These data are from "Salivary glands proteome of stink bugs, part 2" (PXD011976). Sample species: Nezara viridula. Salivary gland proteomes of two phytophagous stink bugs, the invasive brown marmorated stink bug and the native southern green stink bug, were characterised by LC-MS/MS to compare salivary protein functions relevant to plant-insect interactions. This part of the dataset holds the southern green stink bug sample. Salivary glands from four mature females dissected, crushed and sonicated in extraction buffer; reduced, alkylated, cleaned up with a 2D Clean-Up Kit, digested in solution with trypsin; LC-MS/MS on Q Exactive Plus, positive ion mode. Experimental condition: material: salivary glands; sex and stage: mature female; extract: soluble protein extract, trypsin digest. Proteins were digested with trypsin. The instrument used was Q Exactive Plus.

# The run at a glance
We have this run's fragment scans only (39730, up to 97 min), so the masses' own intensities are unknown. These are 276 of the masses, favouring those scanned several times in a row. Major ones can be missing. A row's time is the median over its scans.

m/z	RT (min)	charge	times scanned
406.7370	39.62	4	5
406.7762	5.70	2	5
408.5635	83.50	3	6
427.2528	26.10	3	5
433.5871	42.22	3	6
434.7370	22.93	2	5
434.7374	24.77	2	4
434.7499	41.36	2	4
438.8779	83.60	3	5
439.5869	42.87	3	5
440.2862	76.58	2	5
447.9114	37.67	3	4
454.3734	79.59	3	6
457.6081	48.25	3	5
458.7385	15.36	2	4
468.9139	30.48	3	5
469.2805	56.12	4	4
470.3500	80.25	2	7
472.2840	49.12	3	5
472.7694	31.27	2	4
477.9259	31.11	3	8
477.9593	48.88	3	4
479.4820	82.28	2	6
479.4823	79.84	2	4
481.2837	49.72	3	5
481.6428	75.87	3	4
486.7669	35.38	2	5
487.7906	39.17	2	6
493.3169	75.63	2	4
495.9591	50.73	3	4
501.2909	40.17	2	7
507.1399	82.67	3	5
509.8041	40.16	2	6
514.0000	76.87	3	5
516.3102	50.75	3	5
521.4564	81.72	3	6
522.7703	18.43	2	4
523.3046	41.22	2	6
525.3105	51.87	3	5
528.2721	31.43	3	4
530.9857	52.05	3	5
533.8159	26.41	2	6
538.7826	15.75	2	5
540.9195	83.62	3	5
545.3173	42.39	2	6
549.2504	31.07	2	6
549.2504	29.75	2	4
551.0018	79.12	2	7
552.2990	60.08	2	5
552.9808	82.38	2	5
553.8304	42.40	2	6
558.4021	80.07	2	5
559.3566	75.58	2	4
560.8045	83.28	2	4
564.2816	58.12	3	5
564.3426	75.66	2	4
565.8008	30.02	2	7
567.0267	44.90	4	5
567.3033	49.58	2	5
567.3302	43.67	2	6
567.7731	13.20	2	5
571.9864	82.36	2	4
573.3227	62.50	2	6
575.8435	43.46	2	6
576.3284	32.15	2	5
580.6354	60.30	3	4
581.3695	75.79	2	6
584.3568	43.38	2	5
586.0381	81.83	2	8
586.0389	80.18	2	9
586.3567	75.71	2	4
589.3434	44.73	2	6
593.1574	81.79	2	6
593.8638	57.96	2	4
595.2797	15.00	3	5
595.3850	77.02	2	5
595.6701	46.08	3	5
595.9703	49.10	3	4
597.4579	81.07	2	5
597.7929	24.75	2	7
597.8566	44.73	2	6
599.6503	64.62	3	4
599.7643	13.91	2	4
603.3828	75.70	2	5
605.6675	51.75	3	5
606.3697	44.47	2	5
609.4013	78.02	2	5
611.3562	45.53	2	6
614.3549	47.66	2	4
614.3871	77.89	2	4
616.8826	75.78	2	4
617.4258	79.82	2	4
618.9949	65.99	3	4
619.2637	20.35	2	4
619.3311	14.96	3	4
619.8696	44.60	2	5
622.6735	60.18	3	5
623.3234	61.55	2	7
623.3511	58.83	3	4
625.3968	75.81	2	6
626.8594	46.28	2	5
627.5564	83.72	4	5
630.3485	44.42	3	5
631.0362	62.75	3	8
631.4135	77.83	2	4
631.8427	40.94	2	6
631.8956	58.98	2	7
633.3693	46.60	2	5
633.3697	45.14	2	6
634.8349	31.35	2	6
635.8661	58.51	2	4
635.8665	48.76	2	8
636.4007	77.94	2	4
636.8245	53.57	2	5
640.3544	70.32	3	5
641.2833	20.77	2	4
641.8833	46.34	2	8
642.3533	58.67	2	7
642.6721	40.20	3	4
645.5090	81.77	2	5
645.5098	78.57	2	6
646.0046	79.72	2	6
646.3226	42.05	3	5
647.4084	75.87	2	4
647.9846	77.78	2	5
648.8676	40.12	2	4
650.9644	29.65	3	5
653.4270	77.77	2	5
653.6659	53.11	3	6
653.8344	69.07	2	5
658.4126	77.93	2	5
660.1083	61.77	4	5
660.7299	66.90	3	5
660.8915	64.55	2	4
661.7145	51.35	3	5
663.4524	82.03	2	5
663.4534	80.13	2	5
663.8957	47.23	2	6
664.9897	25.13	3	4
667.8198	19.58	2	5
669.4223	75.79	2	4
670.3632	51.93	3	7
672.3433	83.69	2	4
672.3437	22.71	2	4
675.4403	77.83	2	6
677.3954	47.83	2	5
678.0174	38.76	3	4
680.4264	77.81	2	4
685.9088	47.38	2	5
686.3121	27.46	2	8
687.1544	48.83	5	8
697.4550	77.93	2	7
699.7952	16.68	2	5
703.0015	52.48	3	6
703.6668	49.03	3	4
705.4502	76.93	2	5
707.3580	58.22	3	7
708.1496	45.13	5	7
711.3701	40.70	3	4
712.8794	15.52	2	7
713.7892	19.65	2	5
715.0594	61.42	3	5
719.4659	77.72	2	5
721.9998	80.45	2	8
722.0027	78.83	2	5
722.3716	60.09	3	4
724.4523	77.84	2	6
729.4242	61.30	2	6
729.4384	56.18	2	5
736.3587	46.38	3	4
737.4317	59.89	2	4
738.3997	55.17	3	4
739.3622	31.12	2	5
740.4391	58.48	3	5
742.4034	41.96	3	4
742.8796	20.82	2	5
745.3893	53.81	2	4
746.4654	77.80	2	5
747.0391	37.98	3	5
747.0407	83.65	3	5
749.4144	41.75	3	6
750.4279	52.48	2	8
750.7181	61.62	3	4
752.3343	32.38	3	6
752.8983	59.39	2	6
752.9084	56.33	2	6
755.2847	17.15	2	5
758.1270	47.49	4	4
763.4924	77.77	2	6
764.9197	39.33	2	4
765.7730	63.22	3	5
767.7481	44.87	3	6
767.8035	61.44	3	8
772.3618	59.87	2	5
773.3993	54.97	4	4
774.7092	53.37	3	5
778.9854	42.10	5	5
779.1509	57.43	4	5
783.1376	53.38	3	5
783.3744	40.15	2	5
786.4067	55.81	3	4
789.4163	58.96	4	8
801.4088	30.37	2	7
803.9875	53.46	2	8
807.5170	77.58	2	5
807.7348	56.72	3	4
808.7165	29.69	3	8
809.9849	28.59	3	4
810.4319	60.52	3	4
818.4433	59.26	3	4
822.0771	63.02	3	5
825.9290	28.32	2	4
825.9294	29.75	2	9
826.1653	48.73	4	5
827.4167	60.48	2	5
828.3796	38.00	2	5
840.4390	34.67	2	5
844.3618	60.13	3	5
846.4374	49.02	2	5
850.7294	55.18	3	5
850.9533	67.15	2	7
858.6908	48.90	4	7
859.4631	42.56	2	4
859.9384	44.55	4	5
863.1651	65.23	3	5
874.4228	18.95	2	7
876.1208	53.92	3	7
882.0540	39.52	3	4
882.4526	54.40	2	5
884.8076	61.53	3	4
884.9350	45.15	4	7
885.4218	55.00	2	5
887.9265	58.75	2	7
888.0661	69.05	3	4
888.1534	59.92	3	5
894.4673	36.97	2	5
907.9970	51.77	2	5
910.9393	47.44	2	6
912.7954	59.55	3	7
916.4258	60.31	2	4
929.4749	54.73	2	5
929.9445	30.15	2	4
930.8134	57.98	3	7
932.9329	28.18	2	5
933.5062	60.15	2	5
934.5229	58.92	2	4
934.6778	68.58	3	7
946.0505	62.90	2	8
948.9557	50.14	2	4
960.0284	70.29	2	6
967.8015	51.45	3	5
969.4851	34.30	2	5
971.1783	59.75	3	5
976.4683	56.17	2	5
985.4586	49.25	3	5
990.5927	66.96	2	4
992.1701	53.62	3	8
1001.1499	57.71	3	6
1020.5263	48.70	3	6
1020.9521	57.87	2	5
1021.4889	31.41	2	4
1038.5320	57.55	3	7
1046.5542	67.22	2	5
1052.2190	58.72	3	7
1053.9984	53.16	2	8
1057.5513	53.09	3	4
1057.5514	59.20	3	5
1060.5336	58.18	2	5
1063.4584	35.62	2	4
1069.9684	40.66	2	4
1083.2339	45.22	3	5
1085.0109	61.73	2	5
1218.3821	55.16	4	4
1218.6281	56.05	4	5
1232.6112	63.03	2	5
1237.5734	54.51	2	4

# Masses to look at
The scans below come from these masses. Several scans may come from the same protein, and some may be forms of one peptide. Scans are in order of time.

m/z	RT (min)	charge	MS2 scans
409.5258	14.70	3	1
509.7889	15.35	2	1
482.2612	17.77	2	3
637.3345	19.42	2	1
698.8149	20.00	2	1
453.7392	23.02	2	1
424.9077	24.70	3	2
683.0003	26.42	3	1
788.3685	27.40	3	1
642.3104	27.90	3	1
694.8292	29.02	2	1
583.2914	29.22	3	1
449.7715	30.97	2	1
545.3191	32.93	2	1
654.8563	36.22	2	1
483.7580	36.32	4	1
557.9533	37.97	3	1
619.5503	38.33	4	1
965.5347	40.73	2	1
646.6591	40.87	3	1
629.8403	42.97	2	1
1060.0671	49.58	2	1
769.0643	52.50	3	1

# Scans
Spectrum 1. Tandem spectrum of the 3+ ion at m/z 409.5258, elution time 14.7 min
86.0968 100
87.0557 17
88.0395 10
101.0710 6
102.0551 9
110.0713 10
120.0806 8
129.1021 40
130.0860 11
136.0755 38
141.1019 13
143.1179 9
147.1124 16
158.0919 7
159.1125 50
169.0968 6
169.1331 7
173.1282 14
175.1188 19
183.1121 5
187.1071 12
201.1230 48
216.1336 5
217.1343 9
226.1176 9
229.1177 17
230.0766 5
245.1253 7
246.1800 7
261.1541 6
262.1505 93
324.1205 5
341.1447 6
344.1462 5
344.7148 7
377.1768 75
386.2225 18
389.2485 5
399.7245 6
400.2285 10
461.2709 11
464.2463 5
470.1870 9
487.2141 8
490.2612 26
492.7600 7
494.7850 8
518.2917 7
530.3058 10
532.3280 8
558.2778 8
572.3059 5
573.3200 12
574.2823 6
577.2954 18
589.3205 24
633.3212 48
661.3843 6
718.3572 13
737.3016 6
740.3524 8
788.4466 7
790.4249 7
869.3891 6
Labelled peaks:
175.1188  y1
262.1505  y2
377.1768  y3
490.2612  y4
577.2954  y5
740.3524  y6
230.0766  b2
487.2141  b4
737.3016  b6
158.0919  y1-NH3
245.1253  y2-NH3
341.1447  b3-NH3
470.1870  b4-NH3
87.0557  a1
173.1282  int. SL-CO
183.1121  int. SL-H2O
201.1230  int. SL
229.1177  int. LD
86.0968  L/I immonium
88.0395  D immonium
102.0551  E immonium
136.0755  Y immonium
Leading candidate: NDKEYSLDSR, probability 99%
Source protein: Apolipophorin (NEZAVI_LOCUS2652, A0A9P0E3J0)

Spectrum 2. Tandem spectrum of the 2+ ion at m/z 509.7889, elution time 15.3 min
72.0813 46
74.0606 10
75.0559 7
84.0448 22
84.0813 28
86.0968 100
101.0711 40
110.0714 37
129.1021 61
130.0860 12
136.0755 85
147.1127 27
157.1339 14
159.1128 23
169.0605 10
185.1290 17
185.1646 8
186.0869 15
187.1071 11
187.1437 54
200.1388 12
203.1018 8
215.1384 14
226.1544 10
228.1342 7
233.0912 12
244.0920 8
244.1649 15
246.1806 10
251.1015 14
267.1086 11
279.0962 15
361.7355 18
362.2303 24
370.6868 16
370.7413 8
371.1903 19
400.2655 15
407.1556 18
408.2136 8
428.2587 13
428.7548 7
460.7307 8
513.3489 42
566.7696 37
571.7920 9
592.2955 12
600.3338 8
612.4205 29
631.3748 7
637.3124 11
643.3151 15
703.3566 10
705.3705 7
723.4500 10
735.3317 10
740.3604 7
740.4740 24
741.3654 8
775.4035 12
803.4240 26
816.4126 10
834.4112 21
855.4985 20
Labelled peaks:
147.1127  y1
244.1649  y2
400.2655  y3
513.3489  y4
612.4205  y5
740.4740  y6
370.7413  y6^2
855.4985  y7
428.2587  y7^2
279.0962  b2
407.1556  b3
775.4035  b6
129.1021  y1-H2O
130.0860  y1-NH3
226.1544  y2-H2O
723.4500  y6-NH3
362.2303  y6-NH3^2
251.1015  a2
200.1388  int. QV-CO
228.1342  int. QV
244.0920  int. DQ
72.0813  V immonium
84.0448  Q-NH3 immonium
84.0813  K-NH3 immonium
86.0968  L/I immonium
101.0711  Q immonium
136.0755  Y immonium
Leading candidate: YDQVLRPK, probability 99%
Source protein: Apolipophorin (NEZAVI_LOCUS2652, A0A9P0E3J0)

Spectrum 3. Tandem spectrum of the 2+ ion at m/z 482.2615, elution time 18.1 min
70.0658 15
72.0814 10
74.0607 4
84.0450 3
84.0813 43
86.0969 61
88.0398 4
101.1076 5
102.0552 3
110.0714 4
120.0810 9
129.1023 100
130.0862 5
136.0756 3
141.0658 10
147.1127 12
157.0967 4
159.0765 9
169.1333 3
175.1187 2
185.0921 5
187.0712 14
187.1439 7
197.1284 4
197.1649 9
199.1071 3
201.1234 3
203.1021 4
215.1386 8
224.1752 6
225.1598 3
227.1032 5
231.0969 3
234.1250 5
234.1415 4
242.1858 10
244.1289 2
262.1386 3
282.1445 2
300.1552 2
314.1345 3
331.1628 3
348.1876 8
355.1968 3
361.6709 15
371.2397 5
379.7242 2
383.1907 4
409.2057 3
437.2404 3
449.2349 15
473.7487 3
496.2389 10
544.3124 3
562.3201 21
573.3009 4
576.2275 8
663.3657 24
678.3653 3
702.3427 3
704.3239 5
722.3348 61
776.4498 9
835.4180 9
Labelled peaks:
147.1127  y1
234.1415  y2
348.1876  y3
449.2349  y4
562.3201  y5
663.3657  y6
776.4498  y7
187.0712  b2
300.1552  b3
129.1023  y1-H2O
130.0862  y1-NH3
331.1628  y3-NH3
544.3124  y5-H2O
379.7242  y7-H2O^2
437.2404  y8-H2O^2
282.1445  b3-H2O
383.1907  b4-H2O
159.0765  a2
74.0607  T immonium
84.0813  K-NH3 immonium
86.0969  L/I immonium
88.0398  D immonium
101.1076  K immonium
Leading candidate: ADLTLTNSK at M+1, probability 99%
Source protein: Apolipophorin (NEZAVI_LOCUS2652, A0A9P0E3J0)

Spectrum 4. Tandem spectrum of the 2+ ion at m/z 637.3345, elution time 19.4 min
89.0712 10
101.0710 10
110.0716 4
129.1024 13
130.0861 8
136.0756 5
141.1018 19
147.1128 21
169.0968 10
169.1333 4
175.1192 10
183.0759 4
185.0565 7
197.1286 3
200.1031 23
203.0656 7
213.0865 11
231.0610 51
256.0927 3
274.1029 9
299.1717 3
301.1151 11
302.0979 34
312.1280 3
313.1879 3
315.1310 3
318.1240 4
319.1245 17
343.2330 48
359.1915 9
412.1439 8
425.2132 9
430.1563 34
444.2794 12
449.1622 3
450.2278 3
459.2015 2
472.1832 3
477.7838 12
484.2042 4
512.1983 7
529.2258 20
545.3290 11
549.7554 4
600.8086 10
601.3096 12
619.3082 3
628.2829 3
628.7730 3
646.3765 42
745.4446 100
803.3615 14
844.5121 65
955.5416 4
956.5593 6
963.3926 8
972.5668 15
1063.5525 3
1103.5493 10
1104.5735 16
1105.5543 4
Labelled peaks:
147.1128  y1
343.2330  y3
444.2794  y4
545.3290  y5
646.3765  y6
745.4446  y7
844.5121  y8
972.5668  y9
231.0610  b2
302.0979  b3
430.1563  b4
529.2258  b5
129.1024  y1-H2O
130.0861  y1-NH3
955.5416  y9-NH3
477.7838  y9-H2O^2
412.1439  b4-H2O
512.1983  b5-NH3
203.0656  a2
274.1029  a3
169.1333  int. PV-CO
197.1286  int. PV
200.1031  int. AQ
299.1717  int. AQV
315.1310  int. DAQ
101.0710  Q immonium
Leading candidate: DDAQVVTTTPVK, probability 99%
Source protein: Apolipophorin (NEZAVI_LOCUS2652, A0A9P0E3J0)

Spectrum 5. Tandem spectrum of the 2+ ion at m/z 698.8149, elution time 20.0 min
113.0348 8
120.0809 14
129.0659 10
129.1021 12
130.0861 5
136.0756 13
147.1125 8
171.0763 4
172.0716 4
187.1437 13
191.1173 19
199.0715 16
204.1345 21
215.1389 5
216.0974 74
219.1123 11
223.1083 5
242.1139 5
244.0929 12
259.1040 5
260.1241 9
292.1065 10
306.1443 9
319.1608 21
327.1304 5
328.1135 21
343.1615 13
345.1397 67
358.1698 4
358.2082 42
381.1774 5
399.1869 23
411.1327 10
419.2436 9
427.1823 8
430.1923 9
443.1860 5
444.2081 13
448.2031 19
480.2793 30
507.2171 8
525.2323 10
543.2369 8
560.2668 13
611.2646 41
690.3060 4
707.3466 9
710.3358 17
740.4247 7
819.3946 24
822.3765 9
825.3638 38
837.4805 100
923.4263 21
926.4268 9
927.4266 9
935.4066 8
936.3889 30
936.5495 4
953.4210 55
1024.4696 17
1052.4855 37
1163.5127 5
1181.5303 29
Labelled peaks:
147.1125  y1
204.1345  y2
319.1608  y3
448.2031  y4
611.2646  y5
710.3358  y6
825.3638  y7
953.4210  y8
1052.4855  y9
1181.5303  y10
216.0974  b2
345.1397  b3
444.2081  b4
129.1021  y1-H2O
130.0861  y1-NH3
430.1923  y4-H2O
935.4066  y8-H2O
936.3889  y8-NH3
1163.5127  y10-H2O
199.0715  b2-NH3
327.1304  b3-H2O
328.1135  b3-NH3
427.1823  b4-NH3
690.3060  parent-NH3^2
244.0929  int. NE
343.1615  int. NEV
136.0756  Y immonium
Leading candidate: TNEVQDVYEDGK, probability 99%
Source protein: Apolipophorin (NEZAVI_LOCUS2652, A0A9P0E3J0)

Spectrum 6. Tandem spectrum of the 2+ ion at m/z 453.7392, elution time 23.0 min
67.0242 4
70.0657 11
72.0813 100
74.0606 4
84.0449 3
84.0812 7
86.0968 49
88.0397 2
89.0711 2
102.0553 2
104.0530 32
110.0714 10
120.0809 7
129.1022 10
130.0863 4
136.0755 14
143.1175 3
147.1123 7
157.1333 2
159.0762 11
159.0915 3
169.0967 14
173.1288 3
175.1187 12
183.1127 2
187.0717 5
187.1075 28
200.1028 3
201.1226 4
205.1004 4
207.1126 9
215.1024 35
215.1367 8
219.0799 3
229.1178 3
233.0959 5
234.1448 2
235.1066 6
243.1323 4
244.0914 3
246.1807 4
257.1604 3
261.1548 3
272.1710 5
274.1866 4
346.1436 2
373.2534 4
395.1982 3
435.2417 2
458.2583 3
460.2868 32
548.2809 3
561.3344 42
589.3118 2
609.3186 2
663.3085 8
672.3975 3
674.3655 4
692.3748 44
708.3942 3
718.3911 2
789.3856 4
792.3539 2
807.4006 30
Labelled peaks:
175.1187  y1
274.1866  y2
373.2534  y3
460.2868  y4
561.3344  y5
692.3748  y6
807.4006  y7
215.1024  b2
346.1436  b3
257.1604  y2-NH3
674.3655  y6-H2O
789.3856  y7-H2O
395.1982  y7-H2O^2
187.1075  a2
205.1004  int. MT-CO
233.0959  int. MT
72.0813  V immonium
74.0606  T immonium
88.0397  D immonium
104.0530  M immonium
Leading candidate: VDMTSVVR, probability 99%
Source protein: Apolipophorin (NEZAVI_LOCUS2652, A0A9P0E3J0)

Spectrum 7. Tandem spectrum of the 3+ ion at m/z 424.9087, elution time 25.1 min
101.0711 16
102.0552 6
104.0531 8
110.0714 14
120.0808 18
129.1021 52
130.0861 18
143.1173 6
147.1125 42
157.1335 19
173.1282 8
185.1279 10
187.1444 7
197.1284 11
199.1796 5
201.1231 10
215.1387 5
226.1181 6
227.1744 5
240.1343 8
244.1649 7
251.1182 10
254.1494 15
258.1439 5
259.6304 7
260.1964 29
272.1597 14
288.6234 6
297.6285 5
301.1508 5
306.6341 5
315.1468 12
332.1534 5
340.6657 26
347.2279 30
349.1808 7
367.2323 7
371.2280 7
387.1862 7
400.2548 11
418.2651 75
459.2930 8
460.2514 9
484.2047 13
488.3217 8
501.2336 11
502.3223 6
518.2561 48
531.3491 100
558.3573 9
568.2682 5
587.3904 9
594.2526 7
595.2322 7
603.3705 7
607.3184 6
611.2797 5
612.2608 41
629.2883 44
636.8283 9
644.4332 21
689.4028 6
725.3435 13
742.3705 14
Labelled peaks:
147.1125  y1
260.1964  y2
347.2279  y3
418.2651  y4
531.3491  y5
644.4332  y6
258.1439  b2
387.1862  b3
501.2336  b4
251.1182  b4^2
629.2883  b5
315.1468  b5^2
742.3705  b6
129.1021  y1-H2O
130.0861  y1-NH3
400.2548  y4-H2O
201.1231  y4-NH3^2
240.1343  b2-H2O
484.2047  b4-NH3
611.2797  b5-H2O
612.2608  b5-NH3
306.6341  b5-NH3^2
725.3435  b6-NH3
157.1335  int. IA-CO
185.1279  int. IA
199.1796  int. LI-CO
227.1744  int. LI
254.1494  int. IAS-H2O
272.1597  int. IAS
101.0711  Q immonium
102.0552  E immonium
Leading candidate: KEENQLIASLK, probability 99%
Source protein: Apolipophorin (NEZAVI_LOCUS2652, A0A9P0E3J0)

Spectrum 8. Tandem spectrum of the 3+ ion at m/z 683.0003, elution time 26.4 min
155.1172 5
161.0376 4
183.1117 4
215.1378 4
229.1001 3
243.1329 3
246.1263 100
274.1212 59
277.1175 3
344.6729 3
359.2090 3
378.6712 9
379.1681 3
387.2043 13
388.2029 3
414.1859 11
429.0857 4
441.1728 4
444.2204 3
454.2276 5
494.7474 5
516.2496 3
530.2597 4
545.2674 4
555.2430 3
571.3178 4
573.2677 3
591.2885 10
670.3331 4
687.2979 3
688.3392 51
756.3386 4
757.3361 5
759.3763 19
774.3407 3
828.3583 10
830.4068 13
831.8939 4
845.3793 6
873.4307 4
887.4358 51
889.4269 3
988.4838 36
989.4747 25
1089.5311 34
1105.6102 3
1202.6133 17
Labelled peaks:
454.2276  y4
591.2885  y5
688.3392  y6
344.6729  y6^2
759.3763  y7
830.4068  y8
887.4358  y9
444.2204  y9^2
988.4838  y10
494.7474  y10^2
1089.5311  y11
545.2674  y11^2
1202.6133  y12
274.1212  b2
387.2043  b3
516.2496  b4
573.2677  b5
774.3407  b7
845.3793  b8
670.3331  y6-H2O
756.3386  b7-H2O
828.3583  b8-NH3
246.1263  a2
359.2090  a3
215.1378  int. LT
243.1329  int. IE
379.1681  int. PHGS
Leading candidate: C[Carbamidomethyl]LIEGNSALTTGAAPHGSYK, probability 99%
Source protein: Apolipophorin (NEZAVI_LOCUS2652, A0A9P0E3J0)

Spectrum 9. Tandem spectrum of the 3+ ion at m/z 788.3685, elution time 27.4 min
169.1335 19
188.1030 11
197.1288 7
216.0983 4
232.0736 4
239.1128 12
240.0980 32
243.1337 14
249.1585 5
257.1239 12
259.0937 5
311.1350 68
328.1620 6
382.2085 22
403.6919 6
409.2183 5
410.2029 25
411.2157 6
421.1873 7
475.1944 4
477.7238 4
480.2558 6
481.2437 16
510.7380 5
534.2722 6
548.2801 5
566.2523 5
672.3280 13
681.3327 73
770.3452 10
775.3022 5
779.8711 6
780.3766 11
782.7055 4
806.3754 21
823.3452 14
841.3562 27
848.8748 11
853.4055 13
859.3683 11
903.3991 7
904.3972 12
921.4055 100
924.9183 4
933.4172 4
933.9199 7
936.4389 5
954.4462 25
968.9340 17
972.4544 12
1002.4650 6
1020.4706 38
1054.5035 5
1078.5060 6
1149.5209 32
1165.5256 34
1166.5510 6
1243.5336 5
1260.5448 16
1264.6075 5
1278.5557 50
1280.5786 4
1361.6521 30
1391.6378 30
Labelled peaks:
548.2801  y4
806.3754  y7
403.6919  y7^2
921.4055  y8
1020.4706  y9
510.7380  y9^2
1149.5209  y10
1278.5557  y11
1391.6378  y12
853.4055  y16^2
933.4172  y17^2
968.9340  y18^2
257.1239  b2
328.1620  b3
859.3683  b9
972.4544  b10
903.3991  y8-H2O
1002.4650  y9-H2O
566.2523  y10-H2O^2
1260.5448  y11-H2O
239.1128  b2-H2O
240.0980  b2-NH3
311.1350  b3-NH3
409.2183  b4-H2O
410.2029  b4-NH3
480.2558  b5-H2O
481.2437  b5-NH3
841.3562  b9-H2O
954.4462  b10-H2O
232.0736  int. AC[Carbamidomethyl]
243.1337  int. IE
259.0937  int. EE
933.9199  y17^2+i
Leading candidate: QQAVAC[Carbamidomethyl]GGSIIEEVN[Deamidated]GNSHTYK, probability 99%
Source protein: Apolipophorin (NEZAVI_LOCUS2652, A0A9P0E3J0)

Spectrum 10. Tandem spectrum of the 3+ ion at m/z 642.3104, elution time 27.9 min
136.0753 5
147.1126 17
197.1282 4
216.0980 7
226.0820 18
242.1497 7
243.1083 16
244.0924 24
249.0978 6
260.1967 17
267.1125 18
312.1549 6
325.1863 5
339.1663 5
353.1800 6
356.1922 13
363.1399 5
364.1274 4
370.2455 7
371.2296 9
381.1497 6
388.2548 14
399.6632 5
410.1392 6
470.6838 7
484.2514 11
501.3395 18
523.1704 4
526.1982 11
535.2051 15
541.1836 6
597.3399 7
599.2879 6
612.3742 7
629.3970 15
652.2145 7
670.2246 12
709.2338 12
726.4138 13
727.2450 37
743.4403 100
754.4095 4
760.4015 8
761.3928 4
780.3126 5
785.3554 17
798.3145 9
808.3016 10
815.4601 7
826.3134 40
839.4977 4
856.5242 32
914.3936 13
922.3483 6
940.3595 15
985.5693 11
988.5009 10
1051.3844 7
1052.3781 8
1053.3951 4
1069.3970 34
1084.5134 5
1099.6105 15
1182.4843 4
Labelled peaks:
147.1126  y1
260.1967  y2
388.2548  y3
501.3395  y4
629.3970  y5
743.4403  y6
856.5242  y7
985.5693  y8
1099.6105  y9
381.1497  b3
541.1836  b4
670.2246  b5
727.2450  b6
364.1274  b6^2
826.3134  b7
940.3595  b8
470.6838  b8^2
1069.3970  b9
535.2051  b9^2
1182.4843  b10
370.2455  y3-H2O
371.2296  y3-NH3
612.3742  y5-NH3
726.4138  y6-NH3
839.4977  y7-NH3
249.0978  b2-H2O
363.1399  b3-H2O
523.1704  b4-H2O
652.2145  b5-H2O
709.2338  b6-H2O
808.3016  b7-H2O
922.3483  b8-H2O
1051.3844  b9-H2O
1052.3781  b9-NH3
526.1982  b9-H2O^2
798.3145  a7
216.0980  int. NE-CO
226.0820  int. NE-H2O
242.1497  int. QL
243.1083  int. NQ
244.0924  int. NE
356.1922  int. INQ
484.2514  int. NQLQ
Leading candidate: EHNC[Carbamidomethyl]EGVNEINQLQIK, probability 99%
Source protein: Apolipophorin (NEZAVI_LOCUS2652, A0A9P0E3J0)

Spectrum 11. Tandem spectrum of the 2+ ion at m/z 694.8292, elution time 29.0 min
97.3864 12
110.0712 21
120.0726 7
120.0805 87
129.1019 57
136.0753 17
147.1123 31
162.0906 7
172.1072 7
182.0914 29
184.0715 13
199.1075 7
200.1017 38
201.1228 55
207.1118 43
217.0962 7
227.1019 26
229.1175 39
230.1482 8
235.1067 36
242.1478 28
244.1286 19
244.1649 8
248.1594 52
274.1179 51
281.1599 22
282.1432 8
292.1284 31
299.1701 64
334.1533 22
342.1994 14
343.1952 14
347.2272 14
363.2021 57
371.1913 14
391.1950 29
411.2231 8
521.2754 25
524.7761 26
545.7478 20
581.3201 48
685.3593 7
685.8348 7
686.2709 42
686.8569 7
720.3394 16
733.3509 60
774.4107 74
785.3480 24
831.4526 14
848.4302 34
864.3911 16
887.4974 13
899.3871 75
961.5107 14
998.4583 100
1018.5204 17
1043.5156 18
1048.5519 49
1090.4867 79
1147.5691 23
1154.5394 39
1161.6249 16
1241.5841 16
Labelled peaks:
147.1123  y1
248.1594  y2
686.2709  y5
785.3480  y6
899.3871  y7
998.4583  y8
1154.5394  y10
1241.5841  y11
235.1067  b2
292.1284  b3
391.1950  b4
129.1019  y1-H2O
230.1482  y2-H2O
217.0962  b2-H2O
274.1179  b3-H2O
685.3593  b7-H2O
207.1118  a2
363.2021  a4
244.1286  int. SGV
343.1952  int. SGVV
120.0805  F immonium
136.0753  Y immonium
Leading candidate: FSGVVNVC[Carbamidomethyl]YDTK, probability 99%
Source protein: Apolipophorin (NEZAVI_LOCUS2652, A0A9P0E3J0)
Looks chimeric with: DILSLKEEDVTK, charge 2, m/z 695.38; its peaks: b2 229.1175, b3 342.1994, y3 347.2272, y6 720.3394, y7 848.4302, y8 961.5107, b9 1043.5156, y9 1048.5519, y10 1161.6249

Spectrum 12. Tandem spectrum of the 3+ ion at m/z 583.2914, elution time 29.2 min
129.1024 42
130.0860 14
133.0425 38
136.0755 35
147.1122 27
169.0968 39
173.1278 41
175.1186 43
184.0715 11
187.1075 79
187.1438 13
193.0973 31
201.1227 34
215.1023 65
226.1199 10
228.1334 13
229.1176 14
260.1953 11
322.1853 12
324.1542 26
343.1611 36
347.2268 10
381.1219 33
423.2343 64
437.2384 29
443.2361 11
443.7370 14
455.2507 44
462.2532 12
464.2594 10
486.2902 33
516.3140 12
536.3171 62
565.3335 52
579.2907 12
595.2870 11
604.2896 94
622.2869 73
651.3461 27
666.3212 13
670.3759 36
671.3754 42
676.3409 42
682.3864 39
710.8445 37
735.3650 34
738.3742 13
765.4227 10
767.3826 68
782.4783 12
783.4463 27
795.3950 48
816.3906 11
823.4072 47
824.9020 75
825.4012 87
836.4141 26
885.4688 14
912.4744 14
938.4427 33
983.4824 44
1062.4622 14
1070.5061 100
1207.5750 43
Labelled peaks:
175.1186  y1
322.1853  y2
423.2343  y3
536.3171  y4
651.3461  y5
738.3742  y6
795.3950  y7
983.4824  y9
1070.5061  y10
1207.5750  y11
604.2896  y11^2
710.8445  y13^2
767.3826  y14^2
824.9020  y15^2
215.1023  b2
595.2870  y11-H2O^2
816.3906  y15-NH3^2
187.1075  a2
201.1227  int. DL-CO
228.1334  int. LN
229.1176  int. DL
343.1611  int. DLN
464.2594  int. LNVH
825.4012  y15^2+i
Leading candidate: VDLNVHSSTGSDITFR, probability 99%
Source protein: Apolipophorin (NEZAVI_LOCUS2652, A0A9P0E3J0)

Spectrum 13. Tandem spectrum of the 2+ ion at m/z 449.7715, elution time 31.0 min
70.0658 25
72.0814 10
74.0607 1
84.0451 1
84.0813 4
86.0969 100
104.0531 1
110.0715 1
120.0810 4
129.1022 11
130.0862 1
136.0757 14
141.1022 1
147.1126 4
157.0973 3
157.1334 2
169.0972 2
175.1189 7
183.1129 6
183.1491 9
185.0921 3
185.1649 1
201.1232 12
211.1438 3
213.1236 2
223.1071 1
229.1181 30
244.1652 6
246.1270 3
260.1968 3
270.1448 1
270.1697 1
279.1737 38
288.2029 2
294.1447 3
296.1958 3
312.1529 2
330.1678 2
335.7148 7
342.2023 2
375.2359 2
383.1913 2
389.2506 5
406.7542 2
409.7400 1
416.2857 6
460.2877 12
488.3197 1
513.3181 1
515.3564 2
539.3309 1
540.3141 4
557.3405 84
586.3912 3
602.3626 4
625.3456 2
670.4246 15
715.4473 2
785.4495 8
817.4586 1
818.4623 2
Labelled peaks:
175.1189  y1
288.2029  y2
389.2506  y3
460.2877  y4
557.3405  y5
279.1737  y5^2
670.4246  y6
335.7148  y6^2
785.4495  y7
229.1181  b2
342.2023  b3
539.3309  y5-H2O
540.3141  y5-NH3
270.1697  y5-H2O^2
201.1232  a2
141.1022  int. PA-CO
169.0972  int. PA
183.1491  int. LP-CO
211.1438  int. LP
270.1448  int. PAT
70.0658  P immonium
74.0607  T immonium
86.0969  L/I immonium
Leading candidate: LDLPATIR, probability 99%
Source protein: Apolipophorin (NEZAVI_LOCUS2652, A0A9P0E3J0)

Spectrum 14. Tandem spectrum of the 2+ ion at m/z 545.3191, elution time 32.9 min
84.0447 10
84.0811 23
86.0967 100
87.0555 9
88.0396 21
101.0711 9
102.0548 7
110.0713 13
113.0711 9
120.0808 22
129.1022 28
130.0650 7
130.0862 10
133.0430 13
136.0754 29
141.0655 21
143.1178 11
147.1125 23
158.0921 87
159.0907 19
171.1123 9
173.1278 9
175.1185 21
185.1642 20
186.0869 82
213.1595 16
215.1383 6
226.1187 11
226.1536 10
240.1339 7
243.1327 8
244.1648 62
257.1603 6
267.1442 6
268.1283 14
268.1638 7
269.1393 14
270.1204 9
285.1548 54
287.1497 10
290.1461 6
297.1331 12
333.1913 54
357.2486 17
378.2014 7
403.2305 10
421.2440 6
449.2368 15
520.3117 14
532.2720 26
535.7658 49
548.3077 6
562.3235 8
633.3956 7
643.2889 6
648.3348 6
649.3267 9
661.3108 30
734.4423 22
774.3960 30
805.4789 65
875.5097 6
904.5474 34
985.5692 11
Labelled peaks:
147.1125  y1
244.1648  y2
357.2486  y3
520.3117  y4
633.3956  y5
734.4423  y6
805.4789  y7
904.5474  y8
186.0869  b2
285.1548  b3
129.1022  y1-H2O
130.0862  y1-NH3
226.1536  y2-H2O
267.1442  b3-H2O
268.1283  b3-NH3
87.0555  a1
158.0921  a2
257.1603  a3
143.1178  int. AV-CO
171.1123  int. AV
215.1383  int. TL
378.2014  int. TLY
449.2368  int. ATLY
84.0811  K-NH3 immonium
86.0967  L/I immonium
136.0754  Y immonium
Leading candidate: NAVATLYLPK, probability 99%
Source protein: Apolipophorin (NEZAVI_LOCUS2652, A0A9P0E3J0)
Looks chimeric with: QWLEEIDR, charge 2, m/z 544.77; its peaks: y1 175.1185, y2 290.1461, y3 403.2305, y4 532.2720, y5 661.3108, y6 774.3960

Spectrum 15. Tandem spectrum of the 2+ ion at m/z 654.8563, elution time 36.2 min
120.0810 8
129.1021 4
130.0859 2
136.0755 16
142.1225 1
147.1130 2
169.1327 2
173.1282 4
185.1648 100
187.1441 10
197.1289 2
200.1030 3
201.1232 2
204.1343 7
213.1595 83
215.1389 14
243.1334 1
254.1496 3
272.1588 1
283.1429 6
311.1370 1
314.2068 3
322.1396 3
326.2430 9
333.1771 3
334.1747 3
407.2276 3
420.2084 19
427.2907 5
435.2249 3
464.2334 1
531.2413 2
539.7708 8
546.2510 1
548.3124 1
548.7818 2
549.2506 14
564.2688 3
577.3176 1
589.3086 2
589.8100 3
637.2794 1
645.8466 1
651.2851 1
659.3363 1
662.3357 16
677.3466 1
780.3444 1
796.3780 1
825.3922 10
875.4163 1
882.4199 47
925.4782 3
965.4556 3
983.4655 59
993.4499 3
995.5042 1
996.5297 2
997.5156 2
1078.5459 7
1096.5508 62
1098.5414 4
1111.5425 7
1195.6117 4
Labelled peaks:
147.1130  y1
204.1343  y2
333.1771  y3
420.2084  y4
549.2506  y5
662.3357  y6
825.3922  y7
882.4199  y8
983.4655  y9
1096.5508  y10
548.7818  y10^2
1195.6117  y11
213.1595  b2
326.2430  b3
427.2907  b4
129.1021  y1-H2O
130.0859  y1-NH3
531.2413  y5-H2O
965.4556  y9-H2O
1078.5459  y10-H2O
539.7708  y10-H2O^2
589.3086  y11-H2O^2
185.1648  a2
645.8466  parent-H2O^2
187.1441  int. LT-CO
197.1289  int. LT-H2O
215.1389  int. LT
243.1334  int. LE
254.1496  int. LTG-H2O
272.1588  int. LTG
314.2068  int. VLT
322.1396  int. TGY
334.1747  int. GYL
435.2249  int. LTGY
136.0755  Y immonium
Leading candidate: LVLTGYLESEGK, probability 99%
Source protein: Apolipophorin (NEZAVI_LOCUS2652, A0A9P0E3J0)

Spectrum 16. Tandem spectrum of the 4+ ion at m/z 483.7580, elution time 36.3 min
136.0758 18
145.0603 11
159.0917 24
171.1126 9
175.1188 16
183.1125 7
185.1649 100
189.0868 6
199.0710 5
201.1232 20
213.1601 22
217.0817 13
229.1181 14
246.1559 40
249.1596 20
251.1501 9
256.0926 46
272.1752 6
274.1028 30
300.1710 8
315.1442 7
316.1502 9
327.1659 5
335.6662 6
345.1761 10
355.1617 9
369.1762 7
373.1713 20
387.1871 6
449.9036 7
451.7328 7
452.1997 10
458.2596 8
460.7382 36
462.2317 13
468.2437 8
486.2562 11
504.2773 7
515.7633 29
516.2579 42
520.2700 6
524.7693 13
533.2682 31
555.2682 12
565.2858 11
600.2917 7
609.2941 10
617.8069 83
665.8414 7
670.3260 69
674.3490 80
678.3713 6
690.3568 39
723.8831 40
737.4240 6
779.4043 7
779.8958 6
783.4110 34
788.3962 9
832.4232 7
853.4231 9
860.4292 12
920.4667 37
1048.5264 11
Labelled peaks:
175.1188  y1
246.1559  y2
462.2317  y4
533.2682  y5
670.3260  y6
335.6662  y6^2
783.4110  y7
920.4667  y8
460.7382  y8^2
1048.5264  y9
524.7693  y9^2
617.8069  y10^2
674.3490  y11^2
449.9036  y11^3
723.8831  y12^2
788.3962  y13^2
860.4292  y15^2
213.1601  b2
486.2562  b5
779.4043  b14^2
451.7328  y8-H2O^2
515.7633  y9-H2O^2
516.2579  y9-NH3^2
609.2941  y10-NH3^2
665.8414  y11-NH3^2
779.8958  y13-NH3^2
468.2437  b5-H2O
185.1649  a2
458.2596  a5
145.0603  int. GS
171.1126  int. LG
189.0868  int. SE-CO
199.0710  int. SE-H2O
201.1232  int. EV-CO
217.0817  int. SE
229.1181  int. EV
251.1501  int. HL
256.0926  int. GSE-H2O
272.1752  int. LW-CO
274.1028  int. GSE
300.1710  int. LW
315.1442  int. WQ
316.1502  int. SEV
373.1713  int. GSEV
387.1871  int. LGSE
565.2858  int. LWQH
159.0917  W immonium
Leading candidate: VLGSEVLWQHLHASEAR, probability 99%
Source protein: Apolipophorin (NEZAVI_LOCUS2652, A0A9P0E3J0)

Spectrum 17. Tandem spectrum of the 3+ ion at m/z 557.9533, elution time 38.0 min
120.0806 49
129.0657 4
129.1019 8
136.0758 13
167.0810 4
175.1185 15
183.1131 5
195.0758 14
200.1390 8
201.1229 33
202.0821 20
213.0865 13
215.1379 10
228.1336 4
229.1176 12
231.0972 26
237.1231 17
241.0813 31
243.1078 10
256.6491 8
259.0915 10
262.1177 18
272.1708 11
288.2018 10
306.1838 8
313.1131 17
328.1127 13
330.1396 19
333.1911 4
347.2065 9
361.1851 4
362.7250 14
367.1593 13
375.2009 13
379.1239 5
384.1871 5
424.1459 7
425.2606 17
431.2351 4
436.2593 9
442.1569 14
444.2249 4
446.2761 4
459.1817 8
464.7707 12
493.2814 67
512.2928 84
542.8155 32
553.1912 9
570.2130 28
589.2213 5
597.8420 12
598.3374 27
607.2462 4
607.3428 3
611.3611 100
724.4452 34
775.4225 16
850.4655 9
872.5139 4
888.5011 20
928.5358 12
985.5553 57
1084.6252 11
Labelled peaks:
175.1185  y1
288.2018  y2
425.2606  y3
512.2928  y4
256.6491  y4^2
611.3611  y5
306.1838  y5^2
724.4452  y6
362.7250  y6^2
436.2593  y7^2
928.5358  y8
464.7707  y8^2
985.5553  y9
493.2814  y9^2
1084.6252  y10
542.8155  y10^2
259.0915  b2
597.8420  y11-H2O^2
598.3374  y11-NH3^2
241.0813  b2-H2O
328.1127  b3-H2O
442.1569  b4-H2O
570.2130  b5-H2O
231.0972  a2
200.1390  int. QV-CO
202.0821  int. SN
228.1336  int. QV
243.1078  int. NQ
262.1177  int. GGF
330.1396  int. SNQ
361.1851  int. VGGF
375.2009  int. GGFI
459.1817  int. ESNQ
120.0806  F immonium
Leading candidate: EESNQVGGFIVSHLR, probability 99%
Source protein: Apolipophorin (NEZAVI_LOCUS2652, A0A9P0E3J0)

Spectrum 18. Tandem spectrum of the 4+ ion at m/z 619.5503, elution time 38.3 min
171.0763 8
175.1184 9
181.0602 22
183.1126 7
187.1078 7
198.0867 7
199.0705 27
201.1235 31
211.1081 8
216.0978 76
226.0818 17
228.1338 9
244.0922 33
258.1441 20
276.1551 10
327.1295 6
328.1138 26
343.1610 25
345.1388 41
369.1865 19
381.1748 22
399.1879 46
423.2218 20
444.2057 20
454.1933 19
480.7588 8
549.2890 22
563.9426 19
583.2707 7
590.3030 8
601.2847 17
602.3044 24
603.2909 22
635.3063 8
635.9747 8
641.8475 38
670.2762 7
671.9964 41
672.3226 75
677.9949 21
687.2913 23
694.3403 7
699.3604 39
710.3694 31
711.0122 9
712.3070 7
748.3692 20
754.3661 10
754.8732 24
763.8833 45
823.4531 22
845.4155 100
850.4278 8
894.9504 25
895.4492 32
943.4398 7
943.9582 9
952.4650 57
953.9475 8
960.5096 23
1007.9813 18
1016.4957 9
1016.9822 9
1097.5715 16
Compared with scan 5, this peptide measures about 1078.56 Da heavier. The peaks in common include that scan's b2, b3 and b4.
Labelled peaks:
276.1551  y2
423.2218  y3
710.3694  y6
823.4531  y7
960.5096  y8
480.7588  y8^2
1097.5715  y9
549.2890  y9^2
641.8475  y11^2
699.3604  y12^2
763.8833  y13^2
845.4155  y14^2
563.9426  y14^3
894.9504  y15^2
952.4650  y16^2
635.3063  y16^3
1016.4957  y17^2
677.9949  y17^3
711.0122  y18^3
216.0978  b2
345.1388  b3
444.2057  b4
687.2913  b6
258.1441  y2-H2O
754.8732  y13-H2O^2
943.9582  y16-NH3^2
1007.9813  y17-NH3^2
198.0867  b2-H2O
199.0705  b2-NH3
327.1295  b3-H2O
328.1138  b3-NH3
183.1126  int. LS-H2O
201.1235  int. LS
226.0818  int. NE-H2O
228.1338  int. VQ
244.0922  int. NE
343.1610  int. NEV
895.4492  y15^2+i
Leading candidate: TNEVQDVYEDGKHHLSSIFEK, probability 99%
Source protein: Apolipophorin (NEZAVI_LOCUS2652, A0A9P0E3J0)

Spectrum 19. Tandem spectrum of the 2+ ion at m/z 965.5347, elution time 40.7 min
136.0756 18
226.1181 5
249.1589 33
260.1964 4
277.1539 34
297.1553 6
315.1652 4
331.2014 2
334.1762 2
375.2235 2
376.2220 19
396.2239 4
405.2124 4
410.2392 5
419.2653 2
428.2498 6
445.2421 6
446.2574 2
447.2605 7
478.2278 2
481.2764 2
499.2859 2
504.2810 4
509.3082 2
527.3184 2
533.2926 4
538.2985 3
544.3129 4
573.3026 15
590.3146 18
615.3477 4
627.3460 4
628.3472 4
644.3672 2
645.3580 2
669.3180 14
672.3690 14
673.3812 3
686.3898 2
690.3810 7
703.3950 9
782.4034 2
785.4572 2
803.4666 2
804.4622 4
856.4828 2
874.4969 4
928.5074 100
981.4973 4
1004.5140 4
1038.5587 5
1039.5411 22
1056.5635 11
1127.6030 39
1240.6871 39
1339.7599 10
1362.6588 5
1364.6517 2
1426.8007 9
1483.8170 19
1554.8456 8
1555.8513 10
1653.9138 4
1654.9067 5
Labelled peaks:
260.1964  y2
375.2235  y3
446.2574  y4
533.2926  y5
590.3146  y6
703.3950  y7
928.5074  y9
1056.5635  y10
1127.6030  y11
1240.6871  y12
1339.7599  y13
1483.8170  y15
1554.8456  y16
1653.9138  y17
277.1539  b2
376.2220  b3
447.2605  b4
504.2810  b5
690.3810  b7
803.4666  b8
874.4969  b9
1555.8513  b16
428.2498  y4-H2O
1038.5587  y10-H2O
1039.5411  y10-NH3
573.3026  b6-H2O
672.3690  b7-H2O
785.4572  b8-H2O
249.1589  a2
419.2653  a4
226.1181  int. QP
297.1553  int. AQP
315.1652  int. VAGS
396.2239  int. PQLG
410.2392  int. LAQP
136.0756  Y immonium
1654.9067  y17+i
Leading candidate: YIVAGSVLAQPQLGSADLK, probability 99%
Source protein: Apolipophorin (NEZAVI_LOCUS2652, A0A9P0E3J0)

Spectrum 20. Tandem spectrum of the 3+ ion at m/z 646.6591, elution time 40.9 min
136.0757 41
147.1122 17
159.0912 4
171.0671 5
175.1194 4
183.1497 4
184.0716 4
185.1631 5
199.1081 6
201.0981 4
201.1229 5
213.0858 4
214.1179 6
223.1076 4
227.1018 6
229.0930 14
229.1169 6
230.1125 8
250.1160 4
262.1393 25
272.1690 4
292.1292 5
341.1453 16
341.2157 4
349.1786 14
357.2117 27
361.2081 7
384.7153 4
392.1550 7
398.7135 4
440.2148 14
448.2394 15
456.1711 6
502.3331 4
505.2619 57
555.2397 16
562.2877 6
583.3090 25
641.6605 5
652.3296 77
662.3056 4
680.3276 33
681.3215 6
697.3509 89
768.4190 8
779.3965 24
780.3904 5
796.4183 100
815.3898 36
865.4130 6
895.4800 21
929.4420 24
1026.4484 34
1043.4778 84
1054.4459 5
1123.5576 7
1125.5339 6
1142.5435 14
Labelled peaks:
147.1122  y1
262.1393  y2
361.2081  y3
448.2394  y4
505.2619  y5
652.3296  y6
815.3898  y7
929.4420  y8
1043.4778  y9
1142.5435  y10
357.2117  b3
583.3090  b5
697.3509  b6
349.1786  b6^2
796.4183  b7
398.7135  b7^2
895.4800  b8
562.2877  b10^2
1026.4484  y9-NH3
680.3276  b6-NH3
779.3965  b7-NH3
768.4190  a7
199.1081  int. PE-CO
201.0981  int. NN-CO
201.1229  int. ID-CO
213.0858  int. DP
214.1179  int. NV
227.1018  int. PE
229.0930  int. NN
229.1169  int. ID
292.1292  int. FGS
341.1453  int. PEN
392.1550  int. NNY
440.2148  int. PENV
456.1711  int. DPEN
136.0757  Y immonium
Leading candidate: KIDPENVVNNYFGSVDK, probability 99%
Source protein: Apolipophorin (NEZAVI_LOCUS2652, A0A9P0E3J0)

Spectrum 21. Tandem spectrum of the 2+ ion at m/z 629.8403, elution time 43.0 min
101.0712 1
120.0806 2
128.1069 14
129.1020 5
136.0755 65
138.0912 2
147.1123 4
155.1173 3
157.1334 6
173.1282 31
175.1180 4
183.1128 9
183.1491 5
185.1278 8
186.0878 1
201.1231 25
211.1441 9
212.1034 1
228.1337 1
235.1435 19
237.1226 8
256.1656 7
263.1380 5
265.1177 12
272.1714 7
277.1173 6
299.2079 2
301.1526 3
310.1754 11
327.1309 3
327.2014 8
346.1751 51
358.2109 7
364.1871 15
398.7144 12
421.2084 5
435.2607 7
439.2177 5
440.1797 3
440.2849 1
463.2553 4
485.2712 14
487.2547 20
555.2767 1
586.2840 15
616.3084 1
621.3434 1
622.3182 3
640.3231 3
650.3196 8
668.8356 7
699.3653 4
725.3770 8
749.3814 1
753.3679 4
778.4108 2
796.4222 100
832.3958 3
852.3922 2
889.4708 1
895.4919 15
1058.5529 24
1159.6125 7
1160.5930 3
Labelled peaks:
147.1123  y1
310.1754  y2
439.2177  y3
586.2840  y4
699.3653  y5
796.4222  y6
398.7144  y6^2
895.4919  y7
1058.5529  y8
201.1231  b2
364.1871  b3
463.2553  b4
129.1020  y1-H2O
421.2084  y3-H2O
778.4108  y6-H2O
183.1128  b2-H2O
346.1751  b3-H2O
173.1282  a2
435.2607  a4
183.1491  int. PI-CO
211.1441  int. PI
235.1435  int. YV-CO
237.1226  int. TY-CO
263.1380  int. YV
265.1177  int. TY
277.1173  int. FE
358.2109  int. PIF
440.1797  int. FEY
487.2547  int. PIFE
650.3196  int. PIFEY
120.0806  F immonium
136.0755  Y immonium
Leading candidate: VTYVPIFEYK, probability 99%
Source protein: Apolipophorin (NEZAVI_LOCUS2652, A0A9P0E3J0)

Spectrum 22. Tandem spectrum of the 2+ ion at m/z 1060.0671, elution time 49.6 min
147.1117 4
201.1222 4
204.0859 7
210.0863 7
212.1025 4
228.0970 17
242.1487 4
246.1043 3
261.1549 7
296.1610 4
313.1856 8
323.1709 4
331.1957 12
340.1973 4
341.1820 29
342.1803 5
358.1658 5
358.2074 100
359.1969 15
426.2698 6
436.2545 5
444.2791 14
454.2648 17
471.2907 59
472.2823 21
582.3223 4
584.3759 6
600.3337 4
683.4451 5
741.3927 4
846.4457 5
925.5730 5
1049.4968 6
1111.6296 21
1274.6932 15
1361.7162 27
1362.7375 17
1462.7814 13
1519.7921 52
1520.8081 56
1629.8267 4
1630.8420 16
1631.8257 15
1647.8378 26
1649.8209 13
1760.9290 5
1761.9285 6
Labelled peaks:
147.1117  y1
261.1549  y2
358.2074  y3
471.2907  y4
584.3759  y5
683.4451  y6
925.5730  y8
1111.6296  y10
1274.6932  y11
1361.7162  y12
1462.7814  y13
1519.7921  y14
1647.8378  y15
1760.9290  y16
246.1043  b3
359.1969  b4
472.2823  b5
600.3337  b6
1761.9285  b17
340.1973  y3-H2O
1629.8267  y15-H2O
228.0970  b3-H2O
341.1820  b4-H2O
454.2648  b5-H2O
582.3223  b6-H2O
1630.8420  b16-H2O
1631.8257  b16-NH3
331.1957  a4
444.2791  a5
201.1222  int. SL
212.1025  int. PN
242.1487  int. LQ
1520.8081  y14+i
Leading candidate: GTSLLQGTSYGELEVILPNK, probability 99%
Source protein: Apolipophorin (NEZAVI_LOCUS2652, A0A9P0E3J0)

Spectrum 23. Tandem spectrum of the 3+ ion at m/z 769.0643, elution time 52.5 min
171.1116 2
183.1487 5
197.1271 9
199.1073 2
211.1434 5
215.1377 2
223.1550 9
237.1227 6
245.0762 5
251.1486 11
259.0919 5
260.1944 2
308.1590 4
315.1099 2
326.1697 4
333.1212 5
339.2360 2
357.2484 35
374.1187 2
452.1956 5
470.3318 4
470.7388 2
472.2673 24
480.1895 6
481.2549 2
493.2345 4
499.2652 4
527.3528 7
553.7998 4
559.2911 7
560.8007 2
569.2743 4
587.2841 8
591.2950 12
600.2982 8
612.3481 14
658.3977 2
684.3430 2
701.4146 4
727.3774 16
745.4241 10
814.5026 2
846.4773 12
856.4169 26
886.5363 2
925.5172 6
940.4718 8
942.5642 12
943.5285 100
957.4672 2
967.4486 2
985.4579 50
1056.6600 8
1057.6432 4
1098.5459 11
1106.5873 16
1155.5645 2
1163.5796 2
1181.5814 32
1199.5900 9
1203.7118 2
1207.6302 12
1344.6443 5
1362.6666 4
Labelled peaks:
260.1944  y2
357.2484  y3
470.3318  y4
527.3528  y5
658.3977  y6
745.4241  y7
846.4773  y8
943.5285  y9
472.2673  y9^2
1106.5873  y10
553.7998  y10^2
1207.6302  y11
251.1486  b2
499.2652  b4
612.3481  b5
727.3774  b6
856.4169  b7
985.4579  b8
493.2345  b8^2
1098.5459  b9
1199.5900  b10
600.2982  b10^2
1362.6666  b11
339.2360  y3-H2O
925.5172  y9-H2O
481.2549  b4-H2O
967.4486  b8-H2O
1181.5814  b10-H2O
591.2950  b10-H2O^2
1344.6443  b11-H2O
223.1550  a2
957.4672  a8
171.1116  int. GL
183.1487  int. LP-CO
197.1271  int. IT-H2O
199.1073  int. PT
211.1434  int. LP
215.1377  int. IT
245.0762  int. DE
259.0919  int. EE
374.1187  int. DEE
587.2841  int. PTSMGL
Leading candidate: HITFLDEELTYPTSMGLPLK, probability 99%
Source protein: Apolipophorin (NEZAVI_LOCUS2652, A0A9P0E3J0)
Looks chimeric with: MSNFIGAIAVGDLVK, charge 2, m/z 767.92; its peaks: b3 333.1212, b4 480.1895, y7 701.4146, y8 814.5026, y10 942.5642

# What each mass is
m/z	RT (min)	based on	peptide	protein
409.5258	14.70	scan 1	NDKEYSLDSR	Apolipophorin (A0A9P0E3J0)
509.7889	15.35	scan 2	YDQVLRPK	Apolipophorin (A0A9P0E3J0)
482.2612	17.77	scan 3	ADLTLTNSK at M+1	Apolipophorin (A0A9P0E3J0)
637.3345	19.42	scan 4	DDAQVVTTTPVK	Apolipophorin (A0A9P0E3J0)
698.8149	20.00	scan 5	TNEVQDVYEDGK	Apolipophorin (A0A9P0E3J0)
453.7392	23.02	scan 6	VDMTSVVR	Apolipophorin (A0A9P0E3J0)
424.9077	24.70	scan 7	KEENQLIASLK	Apolipophorin (A0A9P0E3J0)
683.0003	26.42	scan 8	C[Carbamidomethyl]LIEGNSALTTGAAPHGSYK	Apolipophorin (A0A9P0E3J0)
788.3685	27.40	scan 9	QQAVAC[Carbamidomethyl]GGSIIEEVN[Deamidated]GNSHTYK	Apolipophorin (A0A9P0E3J0)
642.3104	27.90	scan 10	EHNC[Carbamidomethyl]EGVNEINQLQIK	Apolipophorin (A0A9P0E3J0)
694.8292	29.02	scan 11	FSGVVNVC[Carbamidomethyl]YDTK	Apolipophorin (A0A9P0E3J0)
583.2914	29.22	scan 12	VDLNVHSSTGSDITFR	Apolipophorin (A0A9P0E3J0)
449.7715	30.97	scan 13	LDLPATIR	Apolipophorin (A0A9P0E3J0)
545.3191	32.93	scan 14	NAVATLYLPK	Apolipophorin (A0A9P0E3J0)
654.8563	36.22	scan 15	LVLTGYLESEGK	Apolipophorin (A0A9P0E3J0)
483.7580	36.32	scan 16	VLGSEVLWQHLHASEAR	Apolipophorin (A0A9P0E3J0)
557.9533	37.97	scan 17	EESNQVGGFIVSHLR	Apolipophorin (A0A9P0E3J0)
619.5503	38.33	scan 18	TNEVQDVYEDGKHHLSSIFEK	Apolipophorin (A0A9P0E3J0)
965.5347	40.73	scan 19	YIVAGSVLAQPQLGSADLK	Apolipophorin (A0A9P0E3J0)
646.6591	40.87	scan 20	KIDPENVVNNYFGSVDK	Apolipophorin (A0A9P0E3J0)
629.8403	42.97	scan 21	VTYVPIFEYK	Apolipophorin (A0A9P0E3J0)
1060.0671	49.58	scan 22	GTSLLQGTSYGELEVILPNK	Apolipophorin (A0A9P0E3J0)
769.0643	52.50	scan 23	HITFLDEELTYPTSMGLPLK	Apolipophorin (A0A9P0E3J0)

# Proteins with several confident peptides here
- Scans 1, 2, 3, 4, 5, 6, 7, 8, 9, 10, 11, 12, 13, 14, 15, 16, 17, 18, 19, 20, 21, 22 and 23: 23 peptides of Apolipophorin (NEZAVI_LOCUS2652, A0A9P0E3J0). These scans cover residues 435-450, 465-475, 565-579, 688-708, 713-720, 752-785, 800-819, 836-843, 879-894, 919-938, 1097-1106, 1126-1147, 1160-1178, 1421-1452, 1461-1470, 1479-1499, 1516-1525 and 1545-1564 of its 3345 residues.